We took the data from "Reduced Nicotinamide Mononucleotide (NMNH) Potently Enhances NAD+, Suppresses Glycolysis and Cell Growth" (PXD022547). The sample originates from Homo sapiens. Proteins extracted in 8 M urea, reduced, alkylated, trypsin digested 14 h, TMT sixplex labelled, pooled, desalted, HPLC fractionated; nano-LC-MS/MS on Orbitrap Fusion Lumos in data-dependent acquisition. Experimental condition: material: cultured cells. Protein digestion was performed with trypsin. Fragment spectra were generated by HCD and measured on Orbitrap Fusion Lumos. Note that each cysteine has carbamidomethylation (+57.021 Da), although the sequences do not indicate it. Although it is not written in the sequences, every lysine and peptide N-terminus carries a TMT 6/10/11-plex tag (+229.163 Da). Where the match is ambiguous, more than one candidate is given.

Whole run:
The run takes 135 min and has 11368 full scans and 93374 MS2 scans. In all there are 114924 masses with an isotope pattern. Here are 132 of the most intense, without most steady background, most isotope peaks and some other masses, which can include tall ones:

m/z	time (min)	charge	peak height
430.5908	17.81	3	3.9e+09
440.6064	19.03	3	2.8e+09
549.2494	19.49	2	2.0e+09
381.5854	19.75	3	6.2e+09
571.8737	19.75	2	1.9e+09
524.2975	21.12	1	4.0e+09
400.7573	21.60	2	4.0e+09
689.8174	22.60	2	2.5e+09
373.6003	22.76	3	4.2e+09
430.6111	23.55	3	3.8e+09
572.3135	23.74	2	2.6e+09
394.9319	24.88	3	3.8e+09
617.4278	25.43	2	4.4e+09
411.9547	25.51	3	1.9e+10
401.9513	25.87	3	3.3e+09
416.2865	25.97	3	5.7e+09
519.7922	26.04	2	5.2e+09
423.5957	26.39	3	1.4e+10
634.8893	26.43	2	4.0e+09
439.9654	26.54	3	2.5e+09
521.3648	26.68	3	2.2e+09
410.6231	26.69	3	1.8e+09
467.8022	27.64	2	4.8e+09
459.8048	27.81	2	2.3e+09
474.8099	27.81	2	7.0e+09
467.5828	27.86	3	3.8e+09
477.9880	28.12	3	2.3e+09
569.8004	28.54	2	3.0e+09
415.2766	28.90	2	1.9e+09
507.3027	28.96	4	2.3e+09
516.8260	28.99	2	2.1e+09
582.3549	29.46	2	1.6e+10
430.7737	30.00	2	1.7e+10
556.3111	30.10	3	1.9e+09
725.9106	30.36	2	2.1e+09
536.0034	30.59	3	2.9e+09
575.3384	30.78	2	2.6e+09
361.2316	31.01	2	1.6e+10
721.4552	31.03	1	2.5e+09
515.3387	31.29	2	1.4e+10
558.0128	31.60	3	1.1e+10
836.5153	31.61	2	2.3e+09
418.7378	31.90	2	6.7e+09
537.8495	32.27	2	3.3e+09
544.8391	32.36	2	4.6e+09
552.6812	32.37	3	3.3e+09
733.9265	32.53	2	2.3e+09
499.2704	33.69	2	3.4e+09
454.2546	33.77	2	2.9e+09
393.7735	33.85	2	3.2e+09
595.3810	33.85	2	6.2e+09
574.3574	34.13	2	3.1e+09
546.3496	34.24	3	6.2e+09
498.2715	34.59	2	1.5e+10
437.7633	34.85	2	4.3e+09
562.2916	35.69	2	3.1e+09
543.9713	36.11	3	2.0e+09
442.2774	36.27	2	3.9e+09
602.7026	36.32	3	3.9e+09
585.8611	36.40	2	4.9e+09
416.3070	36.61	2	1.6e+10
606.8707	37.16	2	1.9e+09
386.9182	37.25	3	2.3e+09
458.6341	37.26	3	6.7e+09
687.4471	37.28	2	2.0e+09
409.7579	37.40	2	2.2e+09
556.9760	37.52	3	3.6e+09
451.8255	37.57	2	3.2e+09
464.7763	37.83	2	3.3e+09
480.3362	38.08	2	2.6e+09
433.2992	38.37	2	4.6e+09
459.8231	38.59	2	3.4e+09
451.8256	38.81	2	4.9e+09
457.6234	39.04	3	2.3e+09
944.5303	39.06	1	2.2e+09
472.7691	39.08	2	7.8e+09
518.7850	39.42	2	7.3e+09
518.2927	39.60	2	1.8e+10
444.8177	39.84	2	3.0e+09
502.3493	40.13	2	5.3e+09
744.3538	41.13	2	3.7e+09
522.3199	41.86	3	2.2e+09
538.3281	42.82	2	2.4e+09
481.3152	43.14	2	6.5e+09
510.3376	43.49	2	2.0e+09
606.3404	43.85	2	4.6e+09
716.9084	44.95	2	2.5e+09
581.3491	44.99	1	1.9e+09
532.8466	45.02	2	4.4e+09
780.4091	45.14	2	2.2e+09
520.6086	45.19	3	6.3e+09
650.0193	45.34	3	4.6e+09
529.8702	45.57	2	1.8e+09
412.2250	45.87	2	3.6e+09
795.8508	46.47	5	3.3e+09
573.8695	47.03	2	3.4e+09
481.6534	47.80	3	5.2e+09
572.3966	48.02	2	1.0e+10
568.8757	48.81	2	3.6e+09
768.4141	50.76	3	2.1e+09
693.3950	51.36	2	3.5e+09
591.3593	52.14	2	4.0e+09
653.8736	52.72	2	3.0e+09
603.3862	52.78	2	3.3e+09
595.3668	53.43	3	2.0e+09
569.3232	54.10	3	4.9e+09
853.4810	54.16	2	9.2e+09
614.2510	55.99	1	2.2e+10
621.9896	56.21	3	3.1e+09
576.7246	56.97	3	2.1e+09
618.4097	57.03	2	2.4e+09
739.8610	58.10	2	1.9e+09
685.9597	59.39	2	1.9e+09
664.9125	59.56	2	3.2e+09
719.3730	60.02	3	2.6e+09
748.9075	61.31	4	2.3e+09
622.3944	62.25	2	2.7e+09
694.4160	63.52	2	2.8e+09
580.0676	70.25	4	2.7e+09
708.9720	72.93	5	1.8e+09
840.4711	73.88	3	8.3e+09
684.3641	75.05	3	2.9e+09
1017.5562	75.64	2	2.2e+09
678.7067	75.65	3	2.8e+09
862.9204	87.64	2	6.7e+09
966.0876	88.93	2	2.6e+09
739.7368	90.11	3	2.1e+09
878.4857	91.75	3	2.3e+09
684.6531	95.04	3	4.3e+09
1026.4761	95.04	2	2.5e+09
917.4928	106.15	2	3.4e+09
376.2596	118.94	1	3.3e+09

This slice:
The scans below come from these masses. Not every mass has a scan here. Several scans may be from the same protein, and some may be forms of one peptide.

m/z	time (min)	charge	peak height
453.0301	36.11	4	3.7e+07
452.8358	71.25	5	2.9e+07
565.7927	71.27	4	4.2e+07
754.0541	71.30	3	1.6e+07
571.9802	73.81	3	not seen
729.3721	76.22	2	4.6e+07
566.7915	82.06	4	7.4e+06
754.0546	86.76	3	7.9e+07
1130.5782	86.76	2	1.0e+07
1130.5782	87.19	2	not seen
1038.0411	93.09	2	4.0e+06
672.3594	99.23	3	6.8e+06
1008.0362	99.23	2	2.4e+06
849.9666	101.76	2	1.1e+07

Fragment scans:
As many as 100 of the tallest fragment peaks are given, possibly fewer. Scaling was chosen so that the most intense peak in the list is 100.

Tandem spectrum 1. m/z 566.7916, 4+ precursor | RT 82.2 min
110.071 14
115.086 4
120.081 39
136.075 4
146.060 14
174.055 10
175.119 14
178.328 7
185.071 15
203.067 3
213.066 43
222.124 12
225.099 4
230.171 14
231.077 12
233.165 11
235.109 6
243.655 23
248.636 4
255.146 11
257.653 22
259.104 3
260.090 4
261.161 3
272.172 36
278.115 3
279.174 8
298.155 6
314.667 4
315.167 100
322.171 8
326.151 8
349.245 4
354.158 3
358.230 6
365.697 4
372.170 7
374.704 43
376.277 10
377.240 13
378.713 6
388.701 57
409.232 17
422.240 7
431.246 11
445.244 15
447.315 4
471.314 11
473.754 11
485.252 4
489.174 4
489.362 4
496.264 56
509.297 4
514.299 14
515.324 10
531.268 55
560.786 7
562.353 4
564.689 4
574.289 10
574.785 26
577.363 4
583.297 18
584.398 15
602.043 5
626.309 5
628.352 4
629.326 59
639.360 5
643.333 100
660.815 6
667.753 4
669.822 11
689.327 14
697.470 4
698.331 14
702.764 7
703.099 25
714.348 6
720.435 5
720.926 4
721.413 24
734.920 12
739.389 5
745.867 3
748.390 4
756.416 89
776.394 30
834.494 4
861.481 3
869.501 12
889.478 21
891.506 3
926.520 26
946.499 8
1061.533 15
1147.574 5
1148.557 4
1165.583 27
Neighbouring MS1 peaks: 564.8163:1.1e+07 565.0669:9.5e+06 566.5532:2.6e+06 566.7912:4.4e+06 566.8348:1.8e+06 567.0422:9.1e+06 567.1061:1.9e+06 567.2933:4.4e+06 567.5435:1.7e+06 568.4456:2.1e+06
Peak labels:
175.119	y1
272.172	y2
409.232	y3
496.264	y4
248.636	y4^2+
643.333	y5
322.171	y5^2+
756.416	y6
378.713	y6^2+
869.501	y7
926.520	y8
377.240	b1
514.299	b2
257.653	b2^2+
629.326	b3
315.167	b3^2+
776.394	b4
388.701	b4^2+
889.478	b5
445.244	b5^2+
946.499	b6
473.754	b6^2+
1061.533	b7
531.268	b7^2+
1148.557	b8
574.785	b8^2+
669.822	b9^2+
698.331	b10^2+
255.146	y2-NH3
626.309	y5-NH3
739.389	y6-NH3
660.815	b9-H2O^2+
689.327	b10-H2O^2+
745.867	b11-H2O^2+
349.245	a1
861.481	a5
203.067	internal DS
225.099	internal SH
233.165	internal FL-CO
235.109	internal FS
260.090	internal GDS
261.161	internal FL
278.115	internal SW[Trp->Kynurenin]
354.158	internal FSH-H2O
372.170	internal FSH
485.252	internal LFSH
110.071	Imm-H
120.081	Imm-F
230.171	tag ion
Top candidate: FHDFLGDSW[Trp->Kynurenin]GILFSHPR
Estimated probability: 90%
Source protein: Peroxiredoxin-6 (PRDX6, P30041)

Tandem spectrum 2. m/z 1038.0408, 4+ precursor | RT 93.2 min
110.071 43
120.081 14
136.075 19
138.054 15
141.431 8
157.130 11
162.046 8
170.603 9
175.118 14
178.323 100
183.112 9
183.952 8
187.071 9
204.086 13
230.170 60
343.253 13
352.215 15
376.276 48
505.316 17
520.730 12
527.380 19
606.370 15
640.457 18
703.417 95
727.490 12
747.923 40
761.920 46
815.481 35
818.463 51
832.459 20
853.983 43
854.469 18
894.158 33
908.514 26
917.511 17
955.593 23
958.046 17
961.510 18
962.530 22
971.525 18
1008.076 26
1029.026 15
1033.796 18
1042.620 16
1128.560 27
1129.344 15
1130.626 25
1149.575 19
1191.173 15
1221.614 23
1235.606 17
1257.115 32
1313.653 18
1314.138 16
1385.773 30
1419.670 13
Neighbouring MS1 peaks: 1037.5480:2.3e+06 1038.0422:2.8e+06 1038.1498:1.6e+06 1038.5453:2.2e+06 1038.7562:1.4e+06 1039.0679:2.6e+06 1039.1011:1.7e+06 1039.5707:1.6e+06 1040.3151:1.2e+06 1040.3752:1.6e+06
Peak labels:
376.276	y1
505.316	y2
606.370	y3
703.417	y4
352.215	y4^2+
832.459	y5
961.510	y6
1128.560	y15^2+
1221.614	y16^2+
1257.115	y17^2+
1313.653	y18^2+
343.253	b1
527.380	b3
640.457	b4
727.490	b5
955.593	b7
1042.620	b8
1385.773	b11
761.920	b12^2+
818.463	b13^2+
853.983	b14^2+
917.511	b21^3+
110.071	Imm-H
136.075	Imm-Y
230.170	tag ion
Top candidate: LIALSIDSVEDHLAWSKDINAYNCEEPTEK as its M+1 isotope
Estimated probability: 98%
Source protein: Peroxiredoxin-6 (PRDX6, P30041)

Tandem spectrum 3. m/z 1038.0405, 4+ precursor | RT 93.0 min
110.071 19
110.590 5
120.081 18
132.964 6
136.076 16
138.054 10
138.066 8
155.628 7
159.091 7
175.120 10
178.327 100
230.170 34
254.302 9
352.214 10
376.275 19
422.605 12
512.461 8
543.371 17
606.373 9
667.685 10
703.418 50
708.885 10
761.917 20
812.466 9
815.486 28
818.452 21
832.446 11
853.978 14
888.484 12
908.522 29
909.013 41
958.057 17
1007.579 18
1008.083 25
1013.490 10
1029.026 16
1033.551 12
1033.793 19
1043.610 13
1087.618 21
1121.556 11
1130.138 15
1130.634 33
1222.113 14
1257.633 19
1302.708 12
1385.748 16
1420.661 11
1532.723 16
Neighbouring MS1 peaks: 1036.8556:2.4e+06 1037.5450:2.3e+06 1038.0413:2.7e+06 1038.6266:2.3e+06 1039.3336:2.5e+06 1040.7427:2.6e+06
Peak labels:
376.275	y1
606.373	y3
703.418	y4
352.214	y4^2+
832.446	y5
1121.556	y7
1385.748	b11
761.917	b12^2+
818.452	b13^2+
853.978	b14^2+
1033.551	precursor-NH3^4+
110.071	Imm-H
136.076	Imm-Y
159.091	Imm-W
230.170	tag ion
1033.793	precursor-NH3^4+ isotope
Top candidate: LIALSIDSVEDHLAWSKDINAYNCEEPTEK as its M+1 isotope
Estimated probability: 70%
Other contenders: LIALSIDSVEDHLAWSKDIN[Deamidated]AYNCEEPTEK - 10%; LIALSIDSVEDHLAWSKDINAYN[Deamidated]CEEPTEK - 10%
The extra dalton could be deamidation or an isotope peak.
Source protein: Peroxiredoxin-6 (PRDX6, P30041)

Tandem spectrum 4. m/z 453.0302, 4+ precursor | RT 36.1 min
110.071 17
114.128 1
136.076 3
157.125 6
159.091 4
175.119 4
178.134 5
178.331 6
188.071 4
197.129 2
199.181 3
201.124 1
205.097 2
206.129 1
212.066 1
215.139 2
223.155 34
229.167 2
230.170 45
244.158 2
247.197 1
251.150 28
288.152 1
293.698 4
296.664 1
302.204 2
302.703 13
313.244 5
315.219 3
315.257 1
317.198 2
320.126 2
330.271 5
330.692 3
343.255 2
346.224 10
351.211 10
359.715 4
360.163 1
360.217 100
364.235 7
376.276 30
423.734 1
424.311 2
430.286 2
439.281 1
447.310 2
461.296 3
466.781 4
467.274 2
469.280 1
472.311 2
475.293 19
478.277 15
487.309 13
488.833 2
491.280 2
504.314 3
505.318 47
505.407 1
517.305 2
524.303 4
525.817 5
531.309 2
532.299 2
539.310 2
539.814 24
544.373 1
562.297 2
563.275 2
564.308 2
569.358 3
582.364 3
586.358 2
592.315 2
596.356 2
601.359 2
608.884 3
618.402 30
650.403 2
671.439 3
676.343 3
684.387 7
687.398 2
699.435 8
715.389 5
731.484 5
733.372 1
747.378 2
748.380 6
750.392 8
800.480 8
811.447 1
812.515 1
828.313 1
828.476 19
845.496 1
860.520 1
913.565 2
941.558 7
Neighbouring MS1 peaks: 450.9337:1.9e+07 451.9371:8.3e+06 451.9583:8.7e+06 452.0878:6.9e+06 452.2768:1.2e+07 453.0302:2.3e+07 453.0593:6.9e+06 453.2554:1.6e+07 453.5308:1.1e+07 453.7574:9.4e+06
Peak labels:
376.276	y1
505.318	y2
618.402	y3
731.484	y4
828.476	b6
539.814	b8^2+
596.356	b9^2+
487.309	y2-H2O
244.158	y2-H2O^2+
811.447	b6-NH3
800.480	a6
364.235	internal HLL
110.071	Imm-H
230.170	tag ion
Top candidate: NTGQVVHLLLEK
Estimated probability: 85%
Source protein: Tyrosine-protein phosphatase non-receptor type 13 (PTPN13, Q12923)

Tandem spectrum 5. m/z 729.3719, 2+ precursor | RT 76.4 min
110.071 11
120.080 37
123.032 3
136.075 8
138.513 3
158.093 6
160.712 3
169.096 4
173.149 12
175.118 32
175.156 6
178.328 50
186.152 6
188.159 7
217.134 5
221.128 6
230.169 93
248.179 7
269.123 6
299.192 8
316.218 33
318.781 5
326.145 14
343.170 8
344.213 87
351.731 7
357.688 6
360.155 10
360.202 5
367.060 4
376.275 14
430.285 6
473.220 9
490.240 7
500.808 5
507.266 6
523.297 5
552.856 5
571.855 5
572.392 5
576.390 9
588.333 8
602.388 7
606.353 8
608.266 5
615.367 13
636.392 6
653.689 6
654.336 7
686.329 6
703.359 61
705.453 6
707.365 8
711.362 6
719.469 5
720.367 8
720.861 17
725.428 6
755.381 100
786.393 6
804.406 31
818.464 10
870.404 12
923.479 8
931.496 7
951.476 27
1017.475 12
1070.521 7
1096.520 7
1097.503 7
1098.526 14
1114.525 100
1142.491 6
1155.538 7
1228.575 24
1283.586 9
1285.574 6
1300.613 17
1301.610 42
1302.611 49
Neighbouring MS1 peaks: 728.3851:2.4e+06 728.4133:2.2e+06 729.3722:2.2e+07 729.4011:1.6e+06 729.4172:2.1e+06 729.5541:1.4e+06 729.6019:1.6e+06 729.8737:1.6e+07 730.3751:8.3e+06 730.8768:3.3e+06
Peak labels:
175.118	y1
360.202	y3
507.266	y4
654.336	y5
755.381	y6
870.404	y7
1017.475	y8
1114.525	y9
344.213	b1
588.333	b3
703.359	b4
804.406	b5
951.476	b6
158.093	y1-NH3
343.170	y3-NH3
490.240	y4-NH3
1096.520	y9-H2O
1097.503	y9-NH3
686.329	b4-NH3
786.393	b5-H2O
316.218	a1
923.479	a6
720.367	precursor-H2O^2+
720.861	precursor-NH3^2+
360.155	internal PFD
608.266	internal PFDTF
120.080	Imm-F
230.169	tag ion
Top candidate: NPFDTFFGQR
Estimated probability: 99%
Source protein: DnaJ homolog subfamily B member 1 (DNAJB1, P25685)

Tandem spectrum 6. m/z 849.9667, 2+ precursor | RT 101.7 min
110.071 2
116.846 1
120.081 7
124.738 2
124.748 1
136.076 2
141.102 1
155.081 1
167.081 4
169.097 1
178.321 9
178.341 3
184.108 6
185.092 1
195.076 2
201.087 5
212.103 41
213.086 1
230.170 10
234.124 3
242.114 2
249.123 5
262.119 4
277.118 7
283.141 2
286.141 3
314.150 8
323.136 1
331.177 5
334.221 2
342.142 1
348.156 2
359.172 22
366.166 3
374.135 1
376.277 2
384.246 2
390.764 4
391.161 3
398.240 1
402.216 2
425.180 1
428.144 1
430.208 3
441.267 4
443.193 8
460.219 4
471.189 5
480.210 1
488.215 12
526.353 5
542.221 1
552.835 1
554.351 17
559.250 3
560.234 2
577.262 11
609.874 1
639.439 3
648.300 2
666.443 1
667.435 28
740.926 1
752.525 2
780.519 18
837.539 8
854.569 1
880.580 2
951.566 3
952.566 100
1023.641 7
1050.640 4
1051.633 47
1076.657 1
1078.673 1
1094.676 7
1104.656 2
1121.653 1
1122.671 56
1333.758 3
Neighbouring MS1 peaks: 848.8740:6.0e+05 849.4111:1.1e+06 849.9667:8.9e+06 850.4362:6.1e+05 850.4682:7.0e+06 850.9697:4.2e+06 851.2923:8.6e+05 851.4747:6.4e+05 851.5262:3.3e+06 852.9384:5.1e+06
Peak labels:
366.166	y3
480.210	y4
577.262	y5
648.300	y6
384.246	b2
441.267	b3
554.351	b4
667.435	b5
780.519	b6
837.539	b7
952.566	b8
1051.633	b9
1122.671	b10
1333.758	b12
201.087	y2-H2O
348.156	y3-H2O
559.250	y5-H2O
560.234	y5-NH3
1104.656	b10-H2O
526.353	a4
639.439	a5
752.525	a6
1023.641	a9
1094.676	a10
141.102	internal AP-CO
169.097	internal AP
184.108	internal PN-CO
212.103	internal PN
234.124	internal NF-CO
249.123	internal FE-CO
262.119	internal NF
277.118	internal FE
283.141	internal APN
286.141	internal LGD
359.172	internal PNF
391.161	internal NFE
430.208	internal APNF
488.215	internal PNFE
120.081	Imm-F
230.170	tag ion
Top candidate: PGGLLLGDVAPNFEA
Estimated probability: 99%
Source protein: Peroxiredoxin-6 (PRDX6, P30041)

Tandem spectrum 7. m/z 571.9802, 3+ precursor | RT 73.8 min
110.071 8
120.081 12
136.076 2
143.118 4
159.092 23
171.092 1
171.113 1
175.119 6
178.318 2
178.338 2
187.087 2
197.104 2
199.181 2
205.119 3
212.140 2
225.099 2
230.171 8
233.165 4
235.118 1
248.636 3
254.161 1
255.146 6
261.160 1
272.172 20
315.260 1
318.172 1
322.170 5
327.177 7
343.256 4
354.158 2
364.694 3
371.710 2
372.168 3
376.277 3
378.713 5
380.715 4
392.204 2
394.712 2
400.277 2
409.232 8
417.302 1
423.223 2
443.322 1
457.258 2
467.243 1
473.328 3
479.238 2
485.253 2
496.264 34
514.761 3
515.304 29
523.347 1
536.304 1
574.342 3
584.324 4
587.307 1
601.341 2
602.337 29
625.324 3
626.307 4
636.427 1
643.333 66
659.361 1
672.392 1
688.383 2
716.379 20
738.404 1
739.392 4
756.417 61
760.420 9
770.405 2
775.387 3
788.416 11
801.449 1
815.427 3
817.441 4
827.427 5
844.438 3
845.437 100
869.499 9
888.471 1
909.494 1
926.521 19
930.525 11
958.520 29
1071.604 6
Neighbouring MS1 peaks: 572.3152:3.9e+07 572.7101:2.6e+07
Compared with scan 1, the neutral mass is about 550.22 Da lighter. Shared peaks include scan 1's y4, y4^2+, y5, y5^2+, y6, y6^2+, y7 and y8.
Peak labels:
175.119	y1
272.172	y2
409.232	y3
205.119	y3^2+
496.264	y4
248.636	y4^2+
643.333	y5
322.170	y5^2+
756.417	y6
378.713	y6^2+
869.499	y7
926.521	y8
343.256	b1
400.277	b2
515.304	b3
602.337	b4
788.416	b5
845.437	b6
958.520	b7
1071.604	b8
254.161	y2-H2O
255.146	y2-NH3
392.204	y3-NH3
479.238	y4-NH3
625.324	y5-H2O
626.307	y5-NH3
738.404	y6-H2O
739.392	y6-NH3
909.494	y8-NH3
584.324	b4-H2O
827.427	b6-H2O
315.260	a1
574.342	a4
760.420	a5
817.441	a6
930.525	a7
143.118	internal GI-CO
171.113	internal GI
197.104	internal SH-CO
225.099	internal SH
233.165	internal LF-CO
235.118	internal HP
261.160	internal LF
354.158	internal FSH-H2O
372.168	internal FSH
485.253	internal LFSH
110.071	Imm-H
120.081	Imm-F
159.092	Imm-W
230.171	tag ion
Top candidate: LGDSWGILFSHPR
Estimated probability: 99%
Source protein: Peroxiredoxin-6 (PRDX6, P30041)

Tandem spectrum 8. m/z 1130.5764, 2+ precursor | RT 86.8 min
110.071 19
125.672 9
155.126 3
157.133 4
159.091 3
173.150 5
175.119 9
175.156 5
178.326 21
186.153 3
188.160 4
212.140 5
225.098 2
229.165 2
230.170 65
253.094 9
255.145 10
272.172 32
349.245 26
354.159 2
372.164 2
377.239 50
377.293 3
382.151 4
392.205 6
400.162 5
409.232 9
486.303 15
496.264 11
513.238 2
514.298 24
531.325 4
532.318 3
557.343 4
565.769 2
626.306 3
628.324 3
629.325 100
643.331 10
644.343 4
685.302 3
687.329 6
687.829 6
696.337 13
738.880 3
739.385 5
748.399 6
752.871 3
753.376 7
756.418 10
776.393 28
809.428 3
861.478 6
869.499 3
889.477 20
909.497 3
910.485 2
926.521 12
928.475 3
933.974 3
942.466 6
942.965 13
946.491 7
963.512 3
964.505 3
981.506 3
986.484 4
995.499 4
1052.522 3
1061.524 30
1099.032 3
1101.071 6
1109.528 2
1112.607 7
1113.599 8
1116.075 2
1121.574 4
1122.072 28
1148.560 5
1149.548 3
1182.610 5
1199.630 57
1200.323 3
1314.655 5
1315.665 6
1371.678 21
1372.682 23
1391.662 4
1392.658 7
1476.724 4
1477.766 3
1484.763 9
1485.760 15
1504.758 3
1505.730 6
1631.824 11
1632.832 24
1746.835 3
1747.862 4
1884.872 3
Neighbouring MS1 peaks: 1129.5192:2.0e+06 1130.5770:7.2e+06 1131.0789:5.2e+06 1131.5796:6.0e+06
Relative to scan 1, the neutral mass is about 4.00 Da lighter. The peaks in common include scan 1's y1, y2, y3, y4, y5, y6, y7 and y8. Moved by the same mass, divided by the ion's charge: that scan's b10^2+ to 696.337.
Peak labels:
175.119	y1
272.172	y2
409.232	y3
496.264	y4
643.331	y5
756.418	y6
869.499	y7
926.521	y8
1112.607	y9
1199.630	y10
1314.655	y11
1371.678	y12
1484.763	y13
1631.824	y14
942.466	y16^2+
377.239	b1
514.298	b2
629.325	b3
776.393	b4
889.477	b5
946.491	b6
1061.524	b7
1148.560	b8
1391.662	b10
696.337	b10^2+
1504.758	b11
752.871	b11^2+
809.428	b12^2+
255.145	y2-NH3
392.205	y3-NH3
626.306	y5-NH3
739.385	y6-NH3
909.497	y8-NH3
1182.610	y10-NH3
928.475	b6-H2O
565.769	b8-H2O^2+
687.329	b10-H2O^2+
349.245	a1
486.303	a2
748.399	a4
861.478	a5
1121.574	precursor-H2O^2+
1122.072	precursor-NH3^2+
225.098	internal SH
253.094	internal HD
354.159	internal FSH-H2O
372.164	internal FSH
400.162	internal HDF
110.071	Imm-H
159.091	Imm-W
230.170	tag ion
687.829	b10-H2O^2+ isotope
1315.665	y11 isotope
1372.682	y12 isotope
1392.658	b10 isotope
1485.760	y13 isotope
Top candidate: FHDFLGDSWGILFSHPR
Estimated probability: 99%
Source protein: Peroxiredoxin-6 (PRDX6, P30041)

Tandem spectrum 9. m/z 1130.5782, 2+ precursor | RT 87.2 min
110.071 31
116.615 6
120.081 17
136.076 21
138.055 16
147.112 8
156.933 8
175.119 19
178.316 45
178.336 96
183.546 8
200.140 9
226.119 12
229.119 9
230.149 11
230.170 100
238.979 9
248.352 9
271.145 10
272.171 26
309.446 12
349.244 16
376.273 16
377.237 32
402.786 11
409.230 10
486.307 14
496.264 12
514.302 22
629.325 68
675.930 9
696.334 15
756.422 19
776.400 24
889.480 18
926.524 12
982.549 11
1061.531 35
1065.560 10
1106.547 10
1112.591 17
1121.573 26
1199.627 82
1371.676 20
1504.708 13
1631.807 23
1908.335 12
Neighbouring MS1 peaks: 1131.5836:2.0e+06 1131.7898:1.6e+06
The same precursor as scan 8 and at about the same time. Recurring here: scan 8's y3, y4, y6, y8, y9, y10, y12 and y14.
Peak labels:
175.119	y1
272.171	y2
409.230	y3
496.264	y4
756.422	y6
926.524	y8
1112.591	y9
1199.627	y10
1371.676	y12
1631.807	y14
377.237	b1
514.302	b2
629.325	b3
776.400	b4
889.480	b5
1061.531	b7
696.334	b10^2+
349.244	a1
486.307	a2
1121.573	precursor-H2O^2+
110.071	Imm-H
120.081	Imm-F
230.170	tag ion
Top candidate: FHDFLGDSWGILFSHPR
Estimated probability: 99%
Source protein: Peroxiredoxin-6 (PRDX6, P30041)

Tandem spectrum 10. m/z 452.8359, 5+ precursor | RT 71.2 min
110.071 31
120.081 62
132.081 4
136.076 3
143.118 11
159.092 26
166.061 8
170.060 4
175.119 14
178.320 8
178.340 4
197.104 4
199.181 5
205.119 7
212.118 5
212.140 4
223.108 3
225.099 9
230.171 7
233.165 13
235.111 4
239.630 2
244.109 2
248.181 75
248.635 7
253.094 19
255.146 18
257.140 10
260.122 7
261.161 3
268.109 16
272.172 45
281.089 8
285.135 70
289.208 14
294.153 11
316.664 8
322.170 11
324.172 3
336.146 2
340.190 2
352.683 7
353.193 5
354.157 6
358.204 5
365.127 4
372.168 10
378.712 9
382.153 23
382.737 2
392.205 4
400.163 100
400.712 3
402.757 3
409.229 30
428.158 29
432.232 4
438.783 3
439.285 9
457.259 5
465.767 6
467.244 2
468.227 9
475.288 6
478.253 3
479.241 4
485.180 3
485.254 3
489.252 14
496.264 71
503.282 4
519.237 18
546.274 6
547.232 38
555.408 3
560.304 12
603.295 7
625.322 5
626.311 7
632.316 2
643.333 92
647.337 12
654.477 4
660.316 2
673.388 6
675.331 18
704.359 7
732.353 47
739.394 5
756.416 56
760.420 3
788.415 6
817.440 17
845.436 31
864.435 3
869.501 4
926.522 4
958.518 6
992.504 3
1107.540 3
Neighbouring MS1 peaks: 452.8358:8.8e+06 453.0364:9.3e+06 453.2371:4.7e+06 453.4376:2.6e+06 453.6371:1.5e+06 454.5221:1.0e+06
The same neutral mass as scan 9, at another charge, but 16 min earlier. Shared peaks include scan 9's y1, y2, y3, y4, y6 and y8.
Peak labels:
175.119	y1
272.172	y2
409.229	y3
205.119	y3^2+
496.264	y4
248.635	y4^2+
643.333	y5
322.170	y5^2+
756.416	y6
378.712	y6^2+
869.501	y7
926.522	y8
255.146	y2-NH3
392.205	y3-NH3
478.253	y4-H2O
479.241	y4-NH3
239.630	y4-H2O^2+
625.322	y5-H2O
626.311	y5-NH3
739.394	y6-NH3
354.157	internal FSH-H2O
372.168	internal FSH
400.163	internal HDF
485.254	internal LFSH
110.071	Imm-H
120.081	Imm-F
159.092	Imm-W
230.171	tag ion
Top candidate: FHDFLGDSWGILFSHPR
Estimated probability: 99%
Source protein: Peroxiredoxin-6 (PRDX6, P30041)

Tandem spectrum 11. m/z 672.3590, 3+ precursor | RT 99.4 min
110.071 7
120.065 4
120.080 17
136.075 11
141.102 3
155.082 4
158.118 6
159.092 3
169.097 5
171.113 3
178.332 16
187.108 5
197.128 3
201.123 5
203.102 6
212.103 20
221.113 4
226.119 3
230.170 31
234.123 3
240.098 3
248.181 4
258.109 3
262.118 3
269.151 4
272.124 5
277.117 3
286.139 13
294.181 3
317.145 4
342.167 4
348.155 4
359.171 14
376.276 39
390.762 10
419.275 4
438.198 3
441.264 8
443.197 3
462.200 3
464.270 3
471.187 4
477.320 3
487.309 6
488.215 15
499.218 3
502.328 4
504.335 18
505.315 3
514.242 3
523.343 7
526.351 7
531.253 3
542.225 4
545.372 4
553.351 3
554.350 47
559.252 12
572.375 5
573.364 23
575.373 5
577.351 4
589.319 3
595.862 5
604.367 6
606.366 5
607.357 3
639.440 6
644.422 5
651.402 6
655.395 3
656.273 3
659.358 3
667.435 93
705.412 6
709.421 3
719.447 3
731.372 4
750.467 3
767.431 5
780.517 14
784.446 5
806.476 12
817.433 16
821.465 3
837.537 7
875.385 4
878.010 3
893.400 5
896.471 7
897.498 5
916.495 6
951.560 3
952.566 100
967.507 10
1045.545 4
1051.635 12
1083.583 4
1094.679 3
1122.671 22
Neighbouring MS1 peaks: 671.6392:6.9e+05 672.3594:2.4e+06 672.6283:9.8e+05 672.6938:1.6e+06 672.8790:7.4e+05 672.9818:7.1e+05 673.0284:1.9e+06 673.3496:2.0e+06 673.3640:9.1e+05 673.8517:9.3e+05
Compared with scan 6, the neutral mass is about 316.14 Da heavier. Recurring here: scan 6's b3, b4, b5, b6, b7, b8, b9 and b10. Moved by the same mass: scan 6's y5 to 893.400 (y8 here).
Peak labels:
120.065	y1
221.113	y2
893.400	y8
441.264	b3
554.350	b4
667.435	b5
780.517	b6
837.537	b7
952.566	b8
1051.635	b9
1122.671	b10
203.102	y2-H2O
317.145	y3-H2O
875.385	y8-H2O
526.351	a4
639.440	a5
1094.679	a10
272.124	internal GDV
286.139	internal LGD
348.155	internal FEA
359.171	internal PNF
462.200	internal NFEA
488.215	internal PNFE
559.252	internal PNFEA
120.080	Imm-F
230.170	tag ion
Top candidate: PGGLLLGDVAPNFEANTT
Estimated probability: 99%
Source protein: Peroxiredoxin-6 (PRDX6, P30041)

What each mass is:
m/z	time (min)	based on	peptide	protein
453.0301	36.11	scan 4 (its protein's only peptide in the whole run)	NTGQVVHLLLEK	PTPN13 (rests on one peptide)
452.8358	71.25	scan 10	FHDFLGDSWGILFSHPR	PRDX6
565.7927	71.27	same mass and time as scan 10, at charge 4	FHDFLGDSWGILFSHPR	PRDX6
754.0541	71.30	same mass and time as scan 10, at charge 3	FHDFLGDSWGILFSHPR	PRDX6
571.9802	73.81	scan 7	LGDSWGILFSHPR	PRDX6
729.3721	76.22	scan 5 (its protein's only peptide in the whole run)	NPFDTFFGQR	DNAJB1 (rests on one peptide)
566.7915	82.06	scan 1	FHDFLGDSW[Trp->Kynurenin]GILFSHPR	PRDX6
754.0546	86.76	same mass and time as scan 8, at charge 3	FHDFLGDSWGILFSHPR	PRDX6
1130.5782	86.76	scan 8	FHDFLGDSWGILFSHPR	PRDX6
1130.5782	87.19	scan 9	FHDFLGDSWGILFSHPR	PRDX6
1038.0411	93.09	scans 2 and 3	LIALSIDSVEDHLAWSKDINAYNCEEPTEK as its M+1 isotope	PRDX6
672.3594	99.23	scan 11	PGGLLLGDVAPNFEANTT	PRDX6
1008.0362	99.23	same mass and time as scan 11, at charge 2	PGGLLLGDVAPNFEANTT	PRDX6
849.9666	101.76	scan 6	PGGLLLGDVAPNFEA	PRDX6

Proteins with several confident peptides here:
- Scans 1, 2, 3, 6, 7, 8, 9, 10 and 11: 5 peptides of Peroxiredoxin-6 (PRDX6, P30041). These scans cover residues 2-19, 25-41 and 68-97 of its 224 residues.